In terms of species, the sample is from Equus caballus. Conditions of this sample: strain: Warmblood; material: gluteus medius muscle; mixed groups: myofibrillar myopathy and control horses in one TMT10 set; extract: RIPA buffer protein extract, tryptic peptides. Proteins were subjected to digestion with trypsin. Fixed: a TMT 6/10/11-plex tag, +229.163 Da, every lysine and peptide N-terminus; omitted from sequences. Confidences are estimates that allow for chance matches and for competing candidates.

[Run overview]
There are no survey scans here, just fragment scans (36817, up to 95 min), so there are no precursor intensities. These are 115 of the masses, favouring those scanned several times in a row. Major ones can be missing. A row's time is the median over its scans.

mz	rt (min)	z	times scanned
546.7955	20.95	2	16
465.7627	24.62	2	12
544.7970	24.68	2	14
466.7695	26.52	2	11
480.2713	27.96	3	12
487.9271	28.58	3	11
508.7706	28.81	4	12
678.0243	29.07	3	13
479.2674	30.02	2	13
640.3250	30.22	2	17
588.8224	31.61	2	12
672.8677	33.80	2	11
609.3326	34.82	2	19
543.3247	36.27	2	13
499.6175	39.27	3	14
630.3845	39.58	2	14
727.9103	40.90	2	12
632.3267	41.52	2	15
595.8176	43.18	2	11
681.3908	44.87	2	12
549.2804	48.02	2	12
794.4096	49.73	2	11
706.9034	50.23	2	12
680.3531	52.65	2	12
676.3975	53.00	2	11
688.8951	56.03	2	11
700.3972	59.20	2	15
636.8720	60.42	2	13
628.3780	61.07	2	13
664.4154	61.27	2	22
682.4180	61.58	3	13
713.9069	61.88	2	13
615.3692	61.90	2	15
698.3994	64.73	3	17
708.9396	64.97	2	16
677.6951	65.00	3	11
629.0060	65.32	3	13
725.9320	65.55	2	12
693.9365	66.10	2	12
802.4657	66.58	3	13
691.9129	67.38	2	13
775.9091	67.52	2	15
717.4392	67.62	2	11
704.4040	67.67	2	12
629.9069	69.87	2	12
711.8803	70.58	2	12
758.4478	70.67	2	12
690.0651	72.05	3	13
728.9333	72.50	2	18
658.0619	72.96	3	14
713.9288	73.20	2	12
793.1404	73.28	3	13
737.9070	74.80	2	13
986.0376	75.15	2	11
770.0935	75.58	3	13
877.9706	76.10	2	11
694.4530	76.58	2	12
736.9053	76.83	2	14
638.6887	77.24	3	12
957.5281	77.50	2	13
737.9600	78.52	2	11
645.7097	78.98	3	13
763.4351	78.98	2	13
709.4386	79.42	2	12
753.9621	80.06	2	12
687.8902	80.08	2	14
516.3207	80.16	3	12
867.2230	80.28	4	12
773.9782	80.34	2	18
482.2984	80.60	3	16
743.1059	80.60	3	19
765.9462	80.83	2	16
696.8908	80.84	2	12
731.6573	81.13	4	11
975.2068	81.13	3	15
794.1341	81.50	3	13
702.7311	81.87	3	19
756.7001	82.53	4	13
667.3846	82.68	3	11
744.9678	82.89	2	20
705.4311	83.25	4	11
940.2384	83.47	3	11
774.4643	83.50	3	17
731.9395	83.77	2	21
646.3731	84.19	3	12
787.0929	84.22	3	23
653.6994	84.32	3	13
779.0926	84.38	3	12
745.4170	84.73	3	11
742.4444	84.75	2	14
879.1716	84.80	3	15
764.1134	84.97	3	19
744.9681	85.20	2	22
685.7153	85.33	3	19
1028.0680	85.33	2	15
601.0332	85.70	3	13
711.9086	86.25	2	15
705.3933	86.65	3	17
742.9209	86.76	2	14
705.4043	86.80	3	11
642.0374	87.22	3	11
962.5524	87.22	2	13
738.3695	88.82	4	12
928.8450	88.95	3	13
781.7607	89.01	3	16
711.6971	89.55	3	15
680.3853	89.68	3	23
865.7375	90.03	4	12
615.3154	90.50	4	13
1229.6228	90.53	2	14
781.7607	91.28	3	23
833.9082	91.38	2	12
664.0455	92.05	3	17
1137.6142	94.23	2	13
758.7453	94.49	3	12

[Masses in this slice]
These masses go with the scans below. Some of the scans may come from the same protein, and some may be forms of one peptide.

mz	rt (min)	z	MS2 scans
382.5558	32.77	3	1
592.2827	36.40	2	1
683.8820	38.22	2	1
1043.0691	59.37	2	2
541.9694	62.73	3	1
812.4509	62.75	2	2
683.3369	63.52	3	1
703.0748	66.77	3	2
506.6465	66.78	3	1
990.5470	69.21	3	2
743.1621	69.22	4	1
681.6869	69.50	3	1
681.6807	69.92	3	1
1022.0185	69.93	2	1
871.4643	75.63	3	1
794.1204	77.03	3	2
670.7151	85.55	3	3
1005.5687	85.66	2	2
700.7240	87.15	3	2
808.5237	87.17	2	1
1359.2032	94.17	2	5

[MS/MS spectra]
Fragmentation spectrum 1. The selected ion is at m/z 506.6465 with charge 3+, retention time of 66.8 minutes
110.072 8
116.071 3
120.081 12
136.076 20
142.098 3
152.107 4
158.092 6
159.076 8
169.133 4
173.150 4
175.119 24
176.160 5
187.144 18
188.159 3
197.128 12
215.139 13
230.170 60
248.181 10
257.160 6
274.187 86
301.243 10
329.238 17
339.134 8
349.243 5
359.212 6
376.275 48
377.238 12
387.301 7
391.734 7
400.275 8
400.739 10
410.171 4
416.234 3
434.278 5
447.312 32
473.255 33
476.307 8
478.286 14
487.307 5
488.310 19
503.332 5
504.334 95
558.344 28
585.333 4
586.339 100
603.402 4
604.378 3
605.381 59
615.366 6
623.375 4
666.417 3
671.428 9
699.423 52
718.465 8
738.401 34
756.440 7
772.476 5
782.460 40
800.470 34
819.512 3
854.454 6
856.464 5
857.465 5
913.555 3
Leading candidate: EGGLLTLTGAK
ID confidence: 0.99
Protein: Dihydropteridine reductase (QDPR, A0A9L0TBN8)
Annotation: int. TG = 159.08; int. LT-CO = 187.14; int. LT-H2O = 197.13; int. LT = 215.14; intact tag = 230.17; b1 = 359.21; y1 = 376.28; b2 = 416.23; y2 = 447.31; b3 = 473.26; y3-NH3 = 487.31; y3 = 504.33; a4 = 558.34; b4 = 586.34; y4 = 605.38; a5 = 671.43; b5 = 699.42; y5 = 718.47; a6 = 772.48; b6-H2O = 782.46; b6 = 800.47; y6 = 819.51; b7 = 913.56

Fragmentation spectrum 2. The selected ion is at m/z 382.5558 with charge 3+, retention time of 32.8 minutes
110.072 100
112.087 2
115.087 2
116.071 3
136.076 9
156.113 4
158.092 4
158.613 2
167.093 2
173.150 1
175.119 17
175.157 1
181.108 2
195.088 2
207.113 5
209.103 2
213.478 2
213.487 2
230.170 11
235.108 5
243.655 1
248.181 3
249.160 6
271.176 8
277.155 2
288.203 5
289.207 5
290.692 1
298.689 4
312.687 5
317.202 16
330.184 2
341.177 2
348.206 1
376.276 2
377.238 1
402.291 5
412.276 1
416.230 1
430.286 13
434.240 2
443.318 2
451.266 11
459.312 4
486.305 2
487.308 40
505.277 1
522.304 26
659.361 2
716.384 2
Leading candidate: SLGHAYIR
ID confidence: 0.99
Protein: Palmitoyl-protein thioesterase ABHD10, mitochondrial (ABHD10, F6ZNA7)
Annotation: immonium H = 110.07; immonium R-NH3 = 112.09; immonium Y = 136.08; y1-NH3 = 158.09; int. GH-CO = 167.09; y1 = 175.12; int. HA-CO = 181.11; int. GH = 195.09; int. AY-CO = 207.11; int. HA = 209.10; intact tag = 230.17; int. AY = 235.11; int. YI-CO = 249.16; y2-NH3 = 271.18; int. YI = 277.16; y2 = 288.20; a1 = 289.21; b4^2 = 312.69; b1 = 317.20; y5^2 = 330.18; b5^2 = 348.21; a2 = 402.29; b2-H2O = 412.28; b2 = 430.29; y3-NH3 = 434.24; y3 = 451.27; a3 = 459.31; b3 = 487.31; y4-NH3 = 505.28; y4 = 522.30; y5 = 659.36; y6 = 716.38

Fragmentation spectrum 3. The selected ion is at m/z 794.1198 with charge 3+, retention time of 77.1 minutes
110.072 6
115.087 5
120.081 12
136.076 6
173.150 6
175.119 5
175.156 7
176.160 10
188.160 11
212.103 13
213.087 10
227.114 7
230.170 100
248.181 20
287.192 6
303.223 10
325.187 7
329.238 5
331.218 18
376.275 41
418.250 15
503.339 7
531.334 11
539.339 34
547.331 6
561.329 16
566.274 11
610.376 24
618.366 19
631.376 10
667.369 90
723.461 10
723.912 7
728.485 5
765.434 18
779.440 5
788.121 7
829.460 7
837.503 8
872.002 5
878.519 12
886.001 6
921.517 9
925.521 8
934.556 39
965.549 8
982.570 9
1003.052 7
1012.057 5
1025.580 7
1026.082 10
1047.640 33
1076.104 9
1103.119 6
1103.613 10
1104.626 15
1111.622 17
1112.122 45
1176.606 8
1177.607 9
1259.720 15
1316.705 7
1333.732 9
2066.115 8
Leading candidate: TSISFLSRPDLPNLAYK
ID confidence: 0.99
Protein: Palmitoyl-protein thioesterase ABHD10, mitochondrial (ABHD10, F6ZNA7)
Annotation: immonium F = 120.08; immonium Y = 136.08; int. PN = 212.10; int. PD = 213.09; intact tag = 230.17; a1 = 303.22; int. LPN = 325.19; b1 = 331.22; y1 = 376.28; b2 = 418.25; a3 = 503.34; b3 = 531.33; y2 = 539.34; b8^2 = 561.33; y3 = 610.38; b4 = 618.37; b10^2 = 667.37; y4 = 723.46; b11^2 = 723.91; b5 = 765.43; prec-H2O^3 = 788.12; b13^2 = 829.46; y5 = 837.50; b6 = 878.52; b14^2 = 886.00; b15^2 = 921.52; y14^2 = 925.52; y6 = 934.56; b7 = 965.55; b16^2 = 1003.05; y16^2 = 1025.58; y16^2 13C = 1026.08; y7 = 1047.64; b8-NH3 = 1104.63; y9 = 1259.72; b10-NH3 = 1316.71; b10 = 1333.73

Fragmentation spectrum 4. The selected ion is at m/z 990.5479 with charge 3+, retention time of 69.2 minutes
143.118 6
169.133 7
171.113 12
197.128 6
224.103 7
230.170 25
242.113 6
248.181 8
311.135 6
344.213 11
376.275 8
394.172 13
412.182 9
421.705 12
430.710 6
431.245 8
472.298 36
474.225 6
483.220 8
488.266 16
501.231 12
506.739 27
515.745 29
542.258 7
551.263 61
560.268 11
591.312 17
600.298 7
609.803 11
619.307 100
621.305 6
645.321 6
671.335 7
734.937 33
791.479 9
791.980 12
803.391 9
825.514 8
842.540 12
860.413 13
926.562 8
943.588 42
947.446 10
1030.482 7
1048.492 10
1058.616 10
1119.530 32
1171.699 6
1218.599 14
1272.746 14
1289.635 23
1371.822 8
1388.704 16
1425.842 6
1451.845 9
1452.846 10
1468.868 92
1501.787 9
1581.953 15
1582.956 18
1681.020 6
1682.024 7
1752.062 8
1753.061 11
Leading candidate: NSGMPSGSTAVAVLPVTLDTPVNRK
ID confidence: 0.99
Protein: Dihydropteridine reductase (QDPR, A0A9L0TBN8)
Annotation: int. AV-CO = 143.12; int. PV-CO = 169.13; int. AV = 171.11; int. PV = 197.13; int. PSG-H2O = 224.10; intact tag = 230.17; int. PSG = 242.11; b1 = 344.21; y1 = 376.28; b2 = 431.25; y6^2 = 472.30; b3 = 488.27; int. PSGSTA = 501.23; a4 = 591.31; b4 = 619.31; y11^2 = 734.94; y12^2 = 791.48; y12^2 13C = 791.98; b6 = 803.39; y5-NH3 = 825.51; y5 = 842.54; b7 = 860.41; y6-NH3 = 926.56; y6 = 943.59; b8 = 947.45; b9-H2O = 1030.48; b9 = 1048.49; y7 = 1058.62; b10 = 1119.53; y8 = 1171.70; b11 = 1218.60; y9 = 1272.75; b12 = 1289.64; y10 = 1371.82; b13 = 1388.70; y11-NH3 = 1451.85; y11-NH3 13C = 1452.85; y11 = 1468.87; b14 = 1501.79; y12 = 1581.95; y12 13C = 1582.96; y13 = 1681.02; y13 13C = 1682.02; y14 = 1752.06; y14 13C = 1753.06

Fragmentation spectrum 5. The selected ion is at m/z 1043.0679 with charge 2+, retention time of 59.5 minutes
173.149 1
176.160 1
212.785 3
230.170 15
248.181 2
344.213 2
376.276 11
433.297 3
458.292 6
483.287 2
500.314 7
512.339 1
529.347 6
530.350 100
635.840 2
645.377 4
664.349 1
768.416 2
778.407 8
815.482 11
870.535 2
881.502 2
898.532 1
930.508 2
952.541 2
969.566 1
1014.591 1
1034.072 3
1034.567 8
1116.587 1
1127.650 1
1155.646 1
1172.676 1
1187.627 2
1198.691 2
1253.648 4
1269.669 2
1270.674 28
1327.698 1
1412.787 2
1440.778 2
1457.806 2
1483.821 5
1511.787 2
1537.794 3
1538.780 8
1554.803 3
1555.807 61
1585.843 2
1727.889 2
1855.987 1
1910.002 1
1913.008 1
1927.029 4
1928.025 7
Leading candidate: NRPTSIAWDGLDPGK
ID confidence: 0.99
Protein: Phosphatidylethanolamine-binding protein 1 (PEBP1, A0A9L0SYJ1)
Annotation: intact tag = 230.17; b1 = 344.21; y1 = 376.28; y2 = 433.30; b2-NH3 = 483.29; b2 = 500.31; y3-H2O = 512.34; y3 = 530.35; b9^2 = 635.84; y4 = 645.38; b10^2 = 664.35; b5-NH3 = 768.42; b12^2 = 778.41; y6 = 815.48; a6 = 870.54; b6-NH3 = 881.50; b6 = 898.53; y7 = 930.51; b7-NH3 = 952.54; b7 = 969.57; prec-H2O^2 = 1034.07; prec-NH3^2 = 1034.57; y8 = 1116.59; a8 = 1127.65; b8 = 1155.65; y9 = 1187.63; b9-NH3 = 1253.65; b9 = 1270.67; b10 = 1327.70; a11 = 1412.79; b11 = 1440.78; b12-H2O = 1537.79; b12-NH3 = 1538.78; b12 = 1555.81; y13 = 1585.84

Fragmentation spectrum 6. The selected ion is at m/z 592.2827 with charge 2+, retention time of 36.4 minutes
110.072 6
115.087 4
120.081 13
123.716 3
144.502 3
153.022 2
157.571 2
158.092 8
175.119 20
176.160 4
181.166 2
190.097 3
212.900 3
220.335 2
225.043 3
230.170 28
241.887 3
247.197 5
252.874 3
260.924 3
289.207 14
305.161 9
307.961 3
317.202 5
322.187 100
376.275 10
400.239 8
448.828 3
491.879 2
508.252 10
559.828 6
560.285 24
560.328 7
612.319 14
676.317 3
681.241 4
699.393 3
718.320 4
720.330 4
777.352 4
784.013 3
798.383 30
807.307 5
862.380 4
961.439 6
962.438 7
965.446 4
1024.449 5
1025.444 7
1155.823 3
Leading candidate: SM(+15.99)PDADFR
ID confidence: 0.99
Protein: Dihydropteridine reductase (QDPR, A0A9L0TBN8)
Annotation: immonium F = 120.08; y1-NH3 = 158.09; y1 = 175.12; intact tag = 230.17; a1 = 289.21; y2-NH3 = 305.16; b1 = 317.20; y2 = 322.19; b2-CH4SO = 400.24; y4 = 508.25; prec-CH4SO^2 = 560.29; b4-CH4SO = 612.32; b4 = 676.32; y6 = 720.33; b6-CH4SO = 798.38; b6 = 862.38

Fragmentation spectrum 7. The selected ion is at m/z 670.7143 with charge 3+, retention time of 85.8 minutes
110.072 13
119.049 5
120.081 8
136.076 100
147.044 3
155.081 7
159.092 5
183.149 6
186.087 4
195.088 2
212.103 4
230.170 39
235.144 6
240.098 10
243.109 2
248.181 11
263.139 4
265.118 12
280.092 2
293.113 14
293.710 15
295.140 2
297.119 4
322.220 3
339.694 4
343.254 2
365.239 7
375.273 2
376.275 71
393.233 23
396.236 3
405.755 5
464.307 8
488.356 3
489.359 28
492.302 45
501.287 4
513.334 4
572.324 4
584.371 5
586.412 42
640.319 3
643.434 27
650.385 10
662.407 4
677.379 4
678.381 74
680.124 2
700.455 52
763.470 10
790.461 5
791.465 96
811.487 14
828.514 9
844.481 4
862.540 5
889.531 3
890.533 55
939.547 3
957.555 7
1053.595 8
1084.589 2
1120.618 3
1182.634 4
Leading candidate: YVWLVYEQGGPLK
ID confidence: 0.99
Protein: Phosphatidylethanolamine-binding protein 1 (PEBP1, A0A9L0SYJ1)
Annotation: immonium Y = 136.08; int. GP = 155.08; immonium W = 159.09; int. QG = 186.09; int. GGP = 212.10; intact tag = 230.17; int. VY-CO = 235.14; int. QGG = 243.11; int. VY = 263.14; int. YE-CO = 265.12; int. YE = 293.11; y3^2 = 293.71; y4^2 = 322.22; a1 = 365.24; y1 = 376.28; b1 = 393.23; a2 = 464.31; y2 = 489.36; b2 = 492.30; y3 = 586.41; y4 = 643.43; a3 = 650.39; b3 = 678.38; y5 = 700.46; a4 = 763.47; b4 = 791.47; y6-NH3 = 811.49; y6 = 828.51; a5 = 862.54; b5 = 890.53; y7-H2O = 939.55; y7 = 957.56; b6 = 1053.60; y8 = 1120.62; b7 = 1182.63

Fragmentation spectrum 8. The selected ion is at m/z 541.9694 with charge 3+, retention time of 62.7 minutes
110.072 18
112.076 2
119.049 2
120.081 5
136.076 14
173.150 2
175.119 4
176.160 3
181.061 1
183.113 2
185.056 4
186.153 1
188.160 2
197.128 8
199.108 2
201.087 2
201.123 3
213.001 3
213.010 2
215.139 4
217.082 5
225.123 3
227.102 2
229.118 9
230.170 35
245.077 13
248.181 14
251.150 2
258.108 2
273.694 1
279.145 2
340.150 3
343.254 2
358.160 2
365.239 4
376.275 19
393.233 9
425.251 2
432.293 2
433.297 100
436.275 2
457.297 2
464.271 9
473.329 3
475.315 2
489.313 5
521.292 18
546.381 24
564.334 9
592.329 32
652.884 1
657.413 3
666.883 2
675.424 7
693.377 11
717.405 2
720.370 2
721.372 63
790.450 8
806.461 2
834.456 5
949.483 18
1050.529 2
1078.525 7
Leading candidate: YAGAEIDELGK
ID confidence: 0.99
Protein: Phosphatidylethanolamine-binding protein 1 (PEBP1, A0A9L0SYJ1)
Annotation: immonium Y = 136.08; int. AE = 201.09; int. ID-CO = 201.12; int. DE-CO = 217.08; int. ID = 229.12; intact tag = 230.17; int. DE = 245.08; int. GAE = 258.11; y3^2 = 273.69; int. EID-H2O = 340.15; int. EID = 358.16; a1 = 365.24; y1 = 376.28; b1 = 393.23; y2 = 433.30; a2 = 436.28; b2 = 464.27; b3 = 521.29; y3 = 546.38; a4 = 564.33; b4 = 592.33; y4-H2O = 657.41; y4 = 675.42; a5 = 693.38; b5 = 721.37; y5 = 790.45; a6 = 806.46; b6 = 834.46; b7 = 949.48; a8 = 1050.53; b8 = 1078.53

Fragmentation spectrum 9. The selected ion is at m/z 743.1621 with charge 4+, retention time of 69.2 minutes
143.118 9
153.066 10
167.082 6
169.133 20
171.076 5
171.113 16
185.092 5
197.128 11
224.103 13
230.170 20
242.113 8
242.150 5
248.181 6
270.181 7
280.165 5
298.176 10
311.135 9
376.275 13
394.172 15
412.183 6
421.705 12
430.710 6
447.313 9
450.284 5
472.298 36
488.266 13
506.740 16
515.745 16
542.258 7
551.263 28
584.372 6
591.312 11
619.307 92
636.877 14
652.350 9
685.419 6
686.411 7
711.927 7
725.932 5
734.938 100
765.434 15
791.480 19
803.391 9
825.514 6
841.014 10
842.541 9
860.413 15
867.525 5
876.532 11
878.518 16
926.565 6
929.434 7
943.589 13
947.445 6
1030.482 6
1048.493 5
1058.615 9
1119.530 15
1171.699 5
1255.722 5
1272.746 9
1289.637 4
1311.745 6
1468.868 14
The same neutral mass as scan 4, at another charge and at about the same time. Recurring here: that scan's y6, y6^2, y7, y8, y9, y11, y11^2 and y12^2.
Leading candidate: NSGMPSGSTAVAVLPVTLDTPVNRK
ID confidence: 0.99
Protein: Dihydropteridine reductase (QDPR, A0A9L0TBN8)
Annotation: int. AV-CO = 143.12; int. PS-H2O = 167.08; int. PV-CO = 169.13; int. AV = 171.11; int. PS = 185.09; int. PV = 197.13; int. PSG-H2O = 224.10; intact tag = 230.17; int. PSG = 242.11; int. AVA = 242.15; int. VAV = 270.18; int. PVT-H2O = 280.17; int. PVT = 298.18; y1 = 376.28; y6^2 = 472.30; b3 = 488.27; a4 = 591.31; b4 = 619.31; y9^2 = 636.88; y10^2 = 686.41; y11-H2O^2 = 725.93; y11^2 = 734.94; y12^2 = 791.48; b6 = 803.39; y5-NH3 = 825.51; y13^2 = 841.01; y5 = 842.54; b7 = 860.41; y14-H2O^2 = 867.53; y14^2 = 876.53; y6-NH3 = 926.57; b8-H2O = 929.43; y6 = 943.59; b8 = 947.45; b9-H2O = 1030.48; b9 = 1048.49; y7 = 1058.62; b10 = 1119.53; y8 = 1171.70; y9-NH3 = 1255.72; y9 = 1272.75; b12 = 1289.64; y11 = 1468.87

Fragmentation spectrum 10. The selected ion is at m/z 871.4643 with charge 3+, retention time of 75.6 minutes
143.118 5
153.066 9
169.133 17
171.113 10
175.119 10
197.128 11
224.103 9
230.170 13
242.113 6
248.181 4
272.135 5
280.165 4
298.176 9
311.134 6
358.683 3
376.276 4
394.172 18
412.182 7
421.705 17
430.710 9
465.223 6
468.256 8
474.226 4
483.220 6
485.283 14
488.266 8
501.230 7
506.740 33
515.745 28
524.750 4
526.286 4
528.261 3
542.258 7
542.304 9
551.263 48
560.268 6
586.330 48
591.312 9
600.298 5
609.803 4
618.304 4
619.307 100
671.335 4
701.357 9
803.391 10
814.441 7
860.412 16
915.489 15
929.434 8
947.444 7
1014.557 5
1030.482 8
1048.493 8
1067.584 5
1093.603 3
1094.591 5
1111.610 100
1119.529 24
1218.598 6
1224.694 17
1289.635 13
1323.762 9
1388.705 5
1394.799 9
Relative to scan 9, the neutral mass is about 357.25 Da lighter. Recurring here: scan 9's b3, b4, b6, b7, b8, b9, b10 and b12. Moved by the same mass: scan 9's y5 to 485.28 (y4 here), y6 to 586.33 (y5 here), y7 to 701.36 (y6 here), y8 to 814.44 (y7 here), y9 to 915.49 (y8 here).
Leading candidate: NSGMPSGSTAVAVLPVTLDTPVNR
ID confidence: 0.99
Protein: Dihydropteridine reductase (QDPR, A0A9L0TBN8)
Annotation: int. AV-CO = 143.12; int. PV-CO = 169.13; int. AV = 171.11; y1 = 175.12; int. PV = 197.13; int. PSG-H2O = 224.10; intact tag = 230.17; int. PSG = 242.11; y2-NH3 = 272.14; int. PVT-H2O = 280.17; int. PVT = 298.18; y4-NH3 = 468.26; y4 = 485.28; b3 = 488.27; int. PSGSTA = 501.23; int. PVTLD = 526.29; y5 = 586.33; a4 = 591.31; b4 = 619.31; y6 = 701.36; b6 = 803.39; y7 = 814.44; b7 = 860.41; y8 = 915.49; b8-H2O = 929.43; b8 = 947.44; y9 = 1014.56; b9-H2O = 1030.48; b9 = 1048.49; y10-H2O = 1093.60; y10-NH3 = 1094.59; y10 = 1111.61; b10 = 1119.53; b11 = 1218.60; y11 = 1224.69; b12 = 1289.64; y12 = 1323.76; b13 = 1388.71; y13 = 1394.80

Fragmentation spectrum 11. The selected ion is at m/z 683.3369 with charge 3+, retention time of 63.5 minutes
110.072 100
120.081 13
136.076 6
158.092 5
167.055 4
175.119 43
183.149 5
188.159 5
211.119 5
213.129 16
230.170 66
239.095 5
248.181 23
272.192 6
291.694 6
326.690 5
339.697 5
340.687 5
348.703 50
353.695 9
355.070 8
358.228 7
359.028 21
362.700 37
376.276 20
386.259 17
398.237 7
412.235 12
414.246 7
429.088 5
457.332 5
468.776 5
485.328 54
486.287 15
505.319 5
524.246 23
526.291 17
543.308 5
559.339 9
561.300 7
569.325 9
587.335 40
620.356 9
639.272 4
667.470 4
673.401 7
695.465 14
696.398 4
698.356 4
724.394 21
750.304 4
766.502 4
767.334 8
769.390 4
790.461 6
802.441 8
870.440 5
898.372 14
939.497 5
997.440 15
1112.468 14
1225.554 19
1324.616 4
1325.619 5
Leading candidate: QQTHVLDVMQDSFDR
ID confidence: 0.99
Protein: Clusterin (CLU, Q29482)
Annotation: immonium H = 110.07; immonium F = 120.08; y1-NH3 = 158.09; y1 = 175.12; intact tag = 230.17; b4-H2O^2 = 353.70; b1 = 358.23; b4^2 = 362.70; b5^2 = 412.24; b6^2 = 468.78; b2 = 486.29; y4 = 524.25; b7^2 = 526.29; a3 = 559.34; b3-H2O = 569.33; b3 = 587.34; y5 = 639.27; a4 = 696.40; b4 = 724.39; y6-NH3 = 750.30; y6 = 767.33; y7 = 898.37; y8 = 997.44; y9 = 1112.47; y10 = 1225.55; y11 = 1324.62; y11 13C = 1325.62

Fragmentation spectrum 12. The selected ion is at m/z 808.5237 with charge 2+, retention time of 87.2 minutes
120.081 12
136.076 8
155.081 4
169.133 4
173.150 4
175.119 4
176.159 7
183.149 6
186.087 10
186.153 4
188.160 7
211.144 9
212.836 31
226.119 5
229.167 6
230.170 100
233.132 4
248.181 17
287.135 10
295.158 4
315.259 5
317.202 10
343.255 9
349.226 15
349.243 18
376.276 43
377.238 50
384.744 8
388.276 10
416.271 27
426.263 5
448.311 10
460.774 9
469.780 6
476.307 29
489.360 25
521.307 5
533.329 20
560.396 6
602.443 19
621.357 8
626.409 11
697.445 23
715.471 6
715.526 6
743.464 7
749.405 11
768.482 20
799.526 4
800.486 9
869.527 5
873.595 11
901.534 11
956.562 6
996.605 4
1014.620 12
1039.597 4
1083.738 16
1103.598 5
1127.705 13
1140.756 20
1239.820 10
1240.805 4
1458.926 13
Leading candidate: FVGPLGTIIIK
ID confidence: 0.99
Protein: Myotubularin-related protein 9 (MTMR9, F7CCR9)
Annotation: immonium F = 120.08; int. GP = 155.08; int. PL-CO = 183.15; int. PL = 211.14; intact tag = 230.17; a1 = 349.24; y1 = 376.28; b1 = 377.24; a2 = 448.31; b2 = 476.31; y2 = 489.36; b3 = 533.33; y3 = 602.44; a5 = 715.47; y4 = 715.53; b5 = 743.46; prec-H2O^2 = 799.53; b6 = 800.49; y6 = 873.60; b7 = 901.53; b8-H2O = 996.61; b8 = 1014.62; y8 = 1083.74; b9 = 1127.71; y9 = 1140.76; y10 = 1239.82; y10 13C = 1240.81

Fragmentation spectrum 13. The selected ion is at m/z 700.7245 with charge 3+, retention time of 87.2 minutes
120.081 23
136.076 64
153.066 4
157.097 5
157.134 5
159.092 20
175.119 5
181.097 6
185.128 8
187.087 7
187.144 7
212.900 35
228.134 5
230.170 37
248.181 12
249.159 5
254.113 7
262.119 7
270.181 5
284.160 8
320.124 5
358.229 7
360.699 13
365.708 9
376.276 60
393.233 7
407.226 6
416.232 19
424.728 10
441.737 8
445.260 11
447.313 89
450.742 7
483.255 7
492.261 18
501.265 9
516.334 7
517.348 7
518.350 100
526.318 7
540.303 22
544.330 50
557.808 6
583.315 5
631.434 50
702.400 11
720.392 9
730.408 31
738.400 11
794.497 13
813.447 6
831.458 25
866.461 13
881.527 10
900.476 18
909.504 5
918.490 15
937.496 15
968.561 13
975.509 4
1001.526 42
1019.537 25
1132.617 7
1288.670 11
Leading candidate: QSVWTSTISSYLAAK
ID confidence: 0.99
Protein: Dihydropteridine reductase (QDPR, A0A9L0TBN8)
Annotation: immonium Y = 136.08; int. LA-CO = 157.13; immonium W = 159.09; int. LA = 185.13; intact tag = 230.17; b1 = 358.23; y1 = 376.28; b2 = 445.26; y2 = 447.31; a3 = 516.33; y3 = 518.35; b3-H2O = 526.32; b3 = 544.33; y4 = 631.43; b4 = 730.41; y5 = 794.50; b5-H2O = 813.45; b5 = 831.46; y6 = 881.53; b6-H2O = 900.48; b6 = 918.49; y7 = 968.56; b7-H2O = 1001.53; b7 = 1019.54; b8 = 1132.62; b10-H2O = 1288.67

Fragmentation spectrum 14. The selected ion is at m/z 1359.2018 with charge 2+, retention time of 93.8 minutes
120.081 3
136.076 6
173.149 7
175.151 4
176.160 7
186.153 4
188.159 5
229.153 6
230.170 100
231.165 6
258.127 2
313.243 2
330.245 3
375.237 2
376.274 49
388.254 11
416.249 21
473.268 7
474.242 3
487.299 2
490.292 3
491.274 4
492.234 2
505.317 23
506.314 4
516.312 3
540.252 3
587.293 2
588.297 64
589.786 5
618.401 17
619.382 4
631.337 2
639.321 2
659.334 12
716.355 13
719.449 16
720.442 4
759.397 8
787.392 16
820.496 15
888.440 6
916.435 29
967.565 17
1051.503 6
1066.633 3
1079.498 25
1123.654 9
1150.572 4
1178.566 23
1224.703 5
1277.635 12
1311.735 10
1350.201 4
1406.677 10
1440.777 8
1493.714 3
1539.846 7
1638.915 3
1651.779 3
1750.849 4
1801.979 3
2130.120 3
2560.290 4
Leading candidate: WGDAGAEYVVESTGVFTTLEK
ID confidence: 0.99
Protein: Glyceraldehyde-3-phosphate dehydrogenase (GAPDH, A0A9L0SCR2)
Annotation: immonium F = 120.08; immonium Y = 136.08; intact tag = 230.17; y1 = 376.27; a1 = 388.25; b1 = 416.25; b2 = 473.27; y2 = 505.32; y2 13C = 506.31; b3 = 588.30; y3 = 618.40; a4 = 631.34; b4 = 659.33; b5 = 716.36; y4 = 719.45; y4 13C = 720.44; a6 = 759.40; b6 = 787.39; y5 = 820.50; a7 = 888.44; b7 = 916.44; y6 = 967.57; a8 = 1051.50; y7 = 1066.63; b8 = 1079.50; y8 = 1123.65; a9 = 1150.57; b9 = 1178.57; y9 = 1224.70; b10 = 1277.64; y10 = 1311.74; prec-H2O^2 = 1350.20; b11 = 1406.68; y11 = 1440.78; b12 = 1493.71; y12 = 1539.85; y13 = 1638.92; b14 = 1651.78; b15 = 1750.85; y14 = 1801.98; y18 = 2130.12

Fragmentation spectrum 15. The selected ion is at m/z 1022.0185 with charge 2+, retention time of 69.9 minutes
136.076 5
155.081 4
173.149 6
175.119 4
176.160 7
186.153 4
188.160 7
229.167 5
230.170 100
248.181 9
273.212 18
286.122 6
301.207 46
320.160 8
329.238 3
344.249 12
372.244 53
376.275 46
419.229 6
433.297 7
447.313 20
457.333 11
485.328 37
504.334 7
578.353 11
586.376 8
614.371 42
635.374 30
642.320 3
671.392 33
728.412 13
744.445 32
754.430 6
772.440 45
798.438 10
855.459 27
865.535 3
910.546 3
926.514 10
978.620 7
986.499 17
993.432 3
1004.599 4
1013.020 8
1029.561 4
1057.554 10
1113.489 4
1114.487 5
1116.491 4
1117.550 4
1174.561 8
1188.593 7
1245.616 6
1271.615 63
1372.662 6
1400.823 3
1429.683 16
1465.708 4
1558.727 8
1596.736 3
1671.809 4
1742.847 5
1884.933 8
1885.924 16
Leading candidate: AALEGTPGMMGYGMAK
ID confidence: 0.99
Protein: Dihydropteridine reductase (QDPR, A0A9L0TBN8)
Annotation: immonium Y = 136.08; int. PG = 155.08; intact tag = 230.17; a1 = 273.21; int. PGM = 286.12; b1 = 301.21; a2 = 344.25; b2 = 372.24; y1 = 376.28; y2 = 447.31; a3 = 457.33; b3 = 485.33; y3 = 578.35; a4 = 586.38; b4 = 614.37; y4 = 635.37; b5 = 671.39; a6 = 744.45; b6-H2O = 754.43; b6 = 772.44; y5 = 798.44; y6 = 855.46; b8 = 926.51; y7 = 986.50; prec-H2O^2 = 1013.02; a9 = 1029.56; b9 = 1057.55; y8 = 1117.55; y9 = 1174.56; b10 = 1188.59; b11 = 1245.62; y10 = 1271.62; y11 = 1372.66; y12 = 1429.68; b13 = 1465.71; y13 = 1558.73; b14 = 1596.74; y14 = 1671.81; y15 = 1742.85

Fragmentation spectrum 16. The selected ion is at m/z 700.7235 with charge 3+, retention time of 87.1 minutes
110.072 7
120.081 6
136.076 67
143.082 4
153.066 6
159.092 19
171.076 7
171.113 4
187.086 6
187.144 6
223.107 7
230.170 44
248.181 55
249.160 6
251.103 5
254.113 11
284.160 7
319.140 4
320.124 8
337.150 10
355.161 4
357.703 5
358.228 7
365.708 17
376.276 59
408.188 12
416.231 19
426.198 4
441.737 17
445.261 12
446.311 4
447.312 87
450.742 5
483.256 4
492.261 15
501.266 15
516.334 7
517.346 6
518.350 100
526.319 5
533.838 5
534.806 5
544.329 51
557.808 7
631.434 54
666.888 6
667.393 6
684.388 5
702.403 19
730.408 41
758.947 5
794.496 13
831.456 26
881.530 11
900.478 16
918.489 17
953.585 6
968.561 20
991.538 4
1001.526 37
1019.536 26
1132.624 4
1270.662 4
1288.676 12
Same precursor as scan 13 and at about the same time. The peaks in common include that scan's b8, y1, y2, y3, y4, y5, y6 and y7.
Leading candidate: QSVWTSTISSYLAAK
ID confidence: 0.99
Protein: Dihydropteridine reductase (QDPR, A0A9L0TBN8)
Annotation: immonium Y = 136.08; int. AA = 143.08; immonium W = 159.09; int. SY-CO = 223.11; intact tag = 230.17; int. SY = 251.10; b1 = 358.23; y1 = 376.28; b2 = 445.26; y2 = 447.31; a3 = 516.33; y3 = 518.35; b3-H2O = 526.32; b3 = 544.33; y4 = 631.43; b4 = 730.41; y5 = 794.50; b5 = 831.46; y6 = 881.53; b6-H2O = 900.48; b6 = 918.49; y7 = 968.56; a7 = 991.54; b7-H2O = 1001.53; b7 = 1019.54; b8 = 1132.62; b10-H2O = 1288.68

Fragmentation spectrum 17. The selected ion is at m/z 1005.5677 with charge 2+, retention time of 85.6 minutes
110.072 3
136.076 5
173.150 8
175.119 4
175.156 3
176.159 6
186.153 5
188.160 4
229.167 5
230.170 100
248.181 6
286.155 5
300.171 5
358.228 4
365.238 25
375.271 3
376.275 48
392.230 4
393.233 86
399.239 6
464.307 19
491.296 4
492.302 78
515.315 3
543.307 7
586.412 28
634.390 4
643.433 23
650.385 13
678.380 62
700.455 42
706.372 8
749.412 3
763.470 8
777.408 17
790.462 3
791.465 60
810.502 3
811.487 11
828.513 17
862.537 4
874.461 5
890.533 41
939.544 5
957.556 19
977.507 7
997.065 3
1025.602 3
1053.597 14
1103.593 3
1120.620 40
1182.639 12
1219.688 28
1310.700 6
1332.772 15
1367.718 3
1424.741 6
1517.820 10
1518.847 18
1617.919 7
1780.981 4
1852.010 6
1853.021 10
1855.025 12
The same neutral mass as scan 7, in a different charge state and at about the same time. Recurring here: that scan's b7, y1, y3, y4, y5, y6, y7 and y8.
Leading candidate: YVWLVYEQGGPLK
ID confidence: 0.99
Protein: Phosphatidylethanolamine-binding protein 1 (PEBP1, A0A9L0SYJ1)
Annotation: immonium Y = 136.08; intact tag = 230.17; int. VW = 286.16; int. WL = 300.17; a1 = 365.24; y1 = 376.28; b1 = 393.23; int. VWL = 399.24; a2 = 464.31; b2 = 492.30; y3 = 586.41; y4 = 643.43; a3 = 650.39; b3 = 678.38; y5 = 700.46; a4 = 763.47; b4 = 791.47; y6-NH3 = 811.49; y6 = 828.51; a5 = 862.54; b5 = 890.53; y7-H2O = 939.54; y7 = 957.56; prec-NH3^2 = 997.07; a6 = 1025.60; b6 = 1053.60; y8-NH3 = 1103.59; y8 = 1120.62; b7 = 1182.64; y9 = 1219.69; b8 = 1310.70; y10 = 1332.77; b9 = 1367.72; b10 = 1424.74; y11 = 1518.85; y12 = 1617.92

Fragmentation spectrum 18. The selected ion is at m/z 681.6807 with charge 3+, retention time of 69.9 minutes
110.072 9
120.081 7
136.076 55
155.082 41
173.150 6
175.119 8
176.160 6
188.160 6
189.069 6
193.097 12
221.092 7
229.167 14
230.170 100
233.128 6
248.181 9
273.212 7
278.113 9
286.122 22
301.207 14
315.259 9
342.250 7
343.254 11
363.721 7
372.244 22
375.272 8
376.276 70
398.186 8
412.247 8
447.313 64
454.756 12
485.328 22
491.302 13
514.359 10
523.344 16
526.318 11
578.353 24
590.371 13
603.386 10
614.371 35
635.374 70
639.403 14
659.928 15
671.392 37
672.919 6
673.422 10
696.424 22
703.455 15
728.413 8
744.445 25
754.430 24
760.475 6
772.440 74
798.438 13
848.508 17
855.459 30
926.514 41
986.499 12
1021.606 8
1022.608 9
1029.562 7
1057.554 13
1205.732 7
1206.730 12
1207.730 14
Same neutral mass as scan 15, in a different charge state and at about the same time. Recurring here: that scan's b9, y1, y2, y3, y4, y5, y6 and y7.
Leading candidate: AALEGTPGMMGYGMAK
ID confidence: 0.99
Protein: Dihydropteridine reductase (QDPR, A0A9L0TBN8)
Annotation: immonium Y = 136.08; int. PG = 155.08; int. GM = 189.07; int. GY-CO = 193.10; int. GY = 221.09; intact tag = 230.17; a1 = 273.21; int. GYG = 278.11; int. PGM = 286.12; b1 = 301.21; b2 = 372.24; y1 = 376.28; y2 = 447.31; b3 = 485.33; y3 = 578.35; b4 = 614.37; y4 = 635.37; b5 = 671.39; a6 = 744.45; b6-H2O = 754.43; b6 = 772.44; y5 = 798.44; y6 = 855.46; b8 = 926.51; y7 = 986.50; a9 = 1029.56; b9 = 1057.55

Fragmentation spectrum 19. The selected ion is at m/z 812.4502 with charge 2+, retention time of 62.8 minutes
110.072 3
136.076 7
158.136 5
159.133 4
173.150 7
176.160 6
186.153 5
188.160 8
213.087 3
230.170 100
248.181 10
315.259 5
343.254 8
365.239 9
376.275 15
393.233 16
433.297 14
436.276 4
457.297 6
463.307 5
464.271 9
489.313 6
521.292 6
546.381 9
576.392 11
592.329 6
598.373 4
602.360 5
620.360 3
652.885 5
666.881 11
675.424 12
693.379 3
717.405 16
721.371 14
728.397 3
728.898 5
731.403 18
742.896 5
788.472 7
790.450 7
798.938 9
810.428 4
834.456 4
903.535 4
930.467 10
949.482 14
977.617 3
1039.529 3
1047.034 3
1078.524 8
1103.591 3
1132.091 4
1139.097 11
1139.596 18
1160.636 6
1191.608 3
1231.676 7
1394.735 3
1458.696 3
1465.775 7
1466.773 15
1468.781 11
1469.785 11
The same neutral mass as scan 8, at another charge and at about the same time. Recurring here: scan 8's b6, b7, b8, y1, y2, y3, y4 and y5.
Leading candidate: YAGAEIDELGK
ID confidence: 0.99
Protein: Phosphatidylethanolamine-binding protein 1 (PEBP1, A0A9L0SYJ1)
Annotation: immonium Y = 136.08; intact tag = 230.17; a1 = 365.24; y1 = 376.28; b1 = 393.23; y2 = 433.30; a2 = 436.28; b2 = 464.27; b3 = 521.29; y3 = 546.38; b4 = 592.33; y4 = 675.42; a5 = 693.38; b5 = 721.37; y5 = 790.45; b6 = 834.46; y6 = 903.54; b7 = 949.48; b8 = 1078.52; y9 = 1160.64; b9 = 1191.61; y10 = 1231.68

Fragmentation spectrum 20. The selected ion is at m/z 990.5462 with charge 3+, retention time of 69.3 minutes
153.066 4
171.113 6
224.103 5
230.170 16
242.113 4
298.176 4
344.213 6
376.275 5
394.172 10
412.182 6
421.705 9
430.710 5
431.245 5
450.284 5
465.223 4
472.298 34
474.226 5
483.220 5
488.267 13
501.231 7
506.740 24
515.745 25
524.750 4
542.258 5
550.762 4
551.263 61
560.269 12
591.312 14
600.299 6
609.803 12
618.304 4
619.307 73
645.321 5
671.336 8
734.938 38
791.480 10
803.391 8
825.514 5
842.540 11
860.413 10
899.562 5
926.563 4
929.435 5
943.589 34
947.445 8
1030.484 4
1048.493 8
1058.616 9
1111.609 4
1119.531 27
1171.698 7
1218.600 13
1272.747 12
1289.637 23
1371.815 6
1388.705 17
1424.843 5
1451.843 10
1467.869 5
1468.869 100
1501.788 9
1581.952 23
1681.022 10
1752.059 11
The same neutral mass as scan 9, at another charge and at about the same time. The peaks in common include that scan's y6, y6^2, y7, y8, y9, y11, y11^2 and y12^2.
Leading candidate: NSGMPSGSTAVAVLPVTLDTPVNRK
ID confidence: 0.99
Protein: Dihydropteridine reductase (QDPR, A0A9L0TBN8)
Annotation: int. AV = 171.11; int. PSG-H2O = 224.10; intact tag = 230.17; int. PSG = 242.11; int. PVT = 298.18; b1 = 344.21; y1 = 376.28; b2 = 431.25; y6^2 = 472.30; b3 = 488.27; int. PSGSTA = 501.23; a4 = 591.31; b4 = 619.31; y11^2 = 734.94; y12^2 = 791.48; b6 = 803.39; y5-NH3 = 825.51; y5 = 842.54; b7 = 860.41; y6-NH3 = 926.56; b8-H2O = 929.44; y6 = 943.59; b8 = 947.45; b9-H2O = 1030.48; b9 = 1048.49; y7 = 1058.62; b10 = 1119.53; y8 = 1171.70; b11 = 1218.60; y9 = 1272.75; b12 = 1289.64; y10 = 1371.82; b13 = 1388.71; y11-NH3 = 1451.84; y11 = 1468.87; b14 = 1501.79; y12 = 1581.95; y13 = 1681.02; y14 = 1752.06

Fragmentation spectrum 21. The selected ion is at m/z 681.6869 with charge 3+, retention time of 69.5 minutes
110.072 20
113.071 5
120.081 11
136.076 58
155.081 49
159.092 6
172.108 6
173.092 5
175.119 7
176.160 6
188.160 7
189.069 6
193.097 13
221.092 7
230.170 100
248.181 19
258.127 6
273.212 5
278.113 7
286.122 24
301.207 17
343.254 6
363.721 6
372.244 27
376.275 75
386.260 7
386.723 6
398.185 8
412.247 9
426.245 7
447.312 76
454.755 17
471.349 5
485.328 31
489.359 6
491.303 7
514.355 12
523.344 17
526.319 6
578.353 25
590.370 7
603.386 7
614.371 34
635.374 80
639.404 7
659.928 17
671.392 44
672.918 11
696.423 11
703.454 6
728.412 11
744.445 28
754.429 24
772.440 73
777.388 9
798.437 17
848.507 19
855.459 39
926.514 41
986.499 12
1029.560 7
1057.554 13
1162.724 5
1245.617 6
Same neutral mass as scan 15, at another charge and at about the same time. Recurring here: that scan's b11, y1, y2, y3, y4, y5, y6 and y7.
Leading candidate: AALEGTPGMMGYGMAK
ID confidence: 0.99
Protein: Dihydropteridine reductase (QDPR, A0A9L0TBN8)
Annotation: immonium Y = 136.08; int. PG = 155.08; int. GM = 189.07; int. GY-CO = 193.10; int. GY = 221.09; intact tag = 230.17; a1 = 273.21; int. GYG = 278.11; int. PGM = 286.12; b1 = 301.21; b2 = 372.24; y1 = 376.28; y2 = 447.31; b3 = 485.33; y3 = 578.35; b4 = 614.37; y4 = 635.37; b5 = 671.39; a6 = 744.45; b6-H2O = 754.43; b6 = 772.44; y5 = 798.44; y6 = 855.46; b8 = 926.51; y7 = 986.50; a9 = 1029.56; b9 = 1057.55; b11 = 1245.62

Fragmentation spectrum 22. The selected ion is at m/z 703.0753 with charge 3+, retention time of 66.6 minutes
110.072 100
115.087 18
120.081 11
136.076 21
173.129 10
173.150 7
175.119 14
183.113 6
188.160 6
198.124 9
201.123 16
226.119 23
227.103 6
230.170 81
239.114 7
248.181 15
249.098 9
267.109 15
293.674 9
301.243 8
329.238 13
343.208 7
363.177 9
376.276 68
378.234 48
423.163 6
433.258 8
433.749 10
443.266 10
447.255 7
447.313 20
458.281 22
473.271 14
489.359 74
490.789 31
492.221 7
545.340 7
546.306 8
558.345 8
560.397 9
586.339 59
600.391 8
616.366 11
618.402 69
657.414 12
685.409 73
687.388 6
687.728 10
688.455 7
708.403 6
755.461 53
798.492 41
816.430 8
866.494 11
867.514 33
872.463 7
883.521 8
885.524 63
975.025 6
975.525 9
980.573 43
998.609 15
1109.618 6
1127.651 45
Leading candidate: VEQVLSLEPQHELK
ID confidence: 0.99
Protein: VAMP associated protein B and C (VAPB, F7BJR6)
Annotation: immonium H = 110.07; int. LS-CO = 173.13; int. LS-H2O = 183.11; int. PQ-CO = 198.12; int. LS = 201.12; int. PQ = 226.12; int. EP = 227.10; intact tag = 230.17; int. HE-CO = 239.11; int. HE-H2O = 249.10; int. HE = 267.11; a1 = 301.24; b1 = 329.24; int. PQH = 363.18; y1 = 376.28; y4^2 = 378.23; y5-H2O^2 = 433.26; y5-NH3^2 = 433.75; b2 = 458.28; y2 = 489.36; y6^2 = 490.79; int. EPQH = 492.22; y7-H2O^2 = 546.31; a3 = 558.35; b3 = 586.34; y3-H2O = 600.39; y3 = 618.40; a4 = 657.41; b4 = 685.41; y4 = 755.46; b5 = 798.49; b6-H2O = 867.51; y5 = 883.52; b6 = 885.52; y6 = 980.57; b7 = 998.61; y7 = 1109.62; b8 = 1127.65

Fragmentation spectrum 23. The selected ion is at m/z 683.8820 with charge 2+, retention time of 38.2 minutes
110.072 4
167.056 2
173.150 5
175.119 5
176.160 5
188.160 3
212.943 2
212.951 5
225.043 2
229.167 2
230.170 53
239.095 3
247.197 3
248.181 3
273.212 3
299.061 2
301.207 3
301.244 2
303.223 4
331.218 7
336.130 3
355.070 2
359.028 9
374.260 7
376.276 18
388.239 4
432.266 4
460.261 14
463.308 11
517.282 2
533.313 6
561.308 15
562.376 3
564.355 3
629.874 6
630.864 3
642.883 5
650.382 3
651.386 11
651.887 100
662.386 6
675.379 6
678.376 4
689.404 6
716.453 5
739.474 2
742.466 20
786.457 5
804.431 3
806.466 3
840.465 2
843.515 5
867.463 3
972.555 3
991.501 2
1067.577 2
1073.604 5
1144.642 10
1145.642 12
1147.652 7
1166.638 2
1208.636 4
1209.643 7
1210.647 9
Leading candidate: TETPM(+15.99)VSK
ID confidence: 0.99
Protein: VAMP associated protein B and C (VAPB, F7BJR6)
Annotation: intact tag = 230.17; a1 = 303.22; b1 = 331.22; y1 = 376.28; a2 = 432.27; b2 = 460.26; y2 = 463.31; a3 = 533.31; b3 = 561.31; y3 = 562.38; prec-CH4SO^2 = 651.89; prec-NH3^2 = 675.38; y5-CH4SO = 742.47; y5 = 806.47; b6-CH4SO = 840.47; y6-CH4SO = 843.52; y7-CH4SO = 972.56; b7 = 991.50

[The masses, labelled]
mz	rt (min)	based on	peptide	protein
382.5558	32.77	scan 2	SLGHAYIR	ABHD10
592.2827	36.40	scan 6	SM(+15.99)PDADFR	QDPR
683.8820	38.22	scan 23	TETPM(+15.99)VSK	VAPB
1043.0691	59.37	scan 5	NRPTSIAWDGLDPGK	PEBP1
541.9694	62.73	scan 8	YAGAEIDELGK	PEBP1
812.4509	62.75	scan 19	YAGAEIDELGK	PEBP1
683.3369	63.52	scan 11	QQTHVLDVMQDSFDR	CLU
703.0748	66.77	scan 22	VEQVLSLEPQHELK	VAPB
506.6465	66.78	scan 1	EGGLLTLTGAK	QDPR
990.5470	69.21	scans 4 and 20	NSGMPSGSTAVAVLPVTLDTPVNRK	QDPR
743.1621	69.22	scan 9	NSGMPSGSTAVAVLPVTLDTPVNRK	QDPR
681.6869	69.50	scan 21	AALEGTPGMMGYGMAK	QDPR
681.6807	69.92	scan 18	AALEGTPGMMGYGMAK	QDPR
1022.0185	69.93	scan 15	AALEGTPGMMGYGMAK	QDPR
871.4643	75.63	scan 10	NSGMPSGSTAVAVLPVTLDTPVNR	QDPR
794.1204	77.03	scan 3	TSISFLSRPDLPNLAYK	ABHD10
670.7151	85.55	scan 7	YVWLVYEQGGPLK	PEBP1
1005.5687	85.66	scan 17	YVWLVYEQGGPLK	PEBP1
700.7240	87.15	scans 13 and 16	QSVWTSTISSYLAAK	QDPR
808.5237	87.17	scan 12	FVGPLGTIIIK	MTMR9
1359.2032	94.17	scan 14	WGDAGAEYVVESTGVFTTLEK	GAPDH

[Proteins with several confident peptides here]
- Scans 1, 4, 6, 9, 10, 13, 15, 16, 18, 20 and 21: 6 peptides of Dihydropteridine reductase (QDPR, A0A9L0TBN8). These scans cover residues 108-122, 126-152 and 166-198 of its 223 residues.
- Scans 2 and 3: 2 peptides of Palmitoyl-protein thioesterase ABHD10, mitochondrial (ABHD10, F6ZNA7). These scans cover residues 53-69 and 102-109 of its 306 residues.
- Scans 5, 7, 8, 17 and 19: 3 peptides of Phosphatidylethanolamine-binding protein 1 (PEBP1, A0A9L0SYJ1). These scans cover residues 29-39, 48-62 and 120-132 of its 209 residues.
- Scans 22 and 23: 2 peptides of VAMP associated protein B and C (VAPB, F7BJR6). These scans cover residues 4-17 and 189-196 of its 284 residues.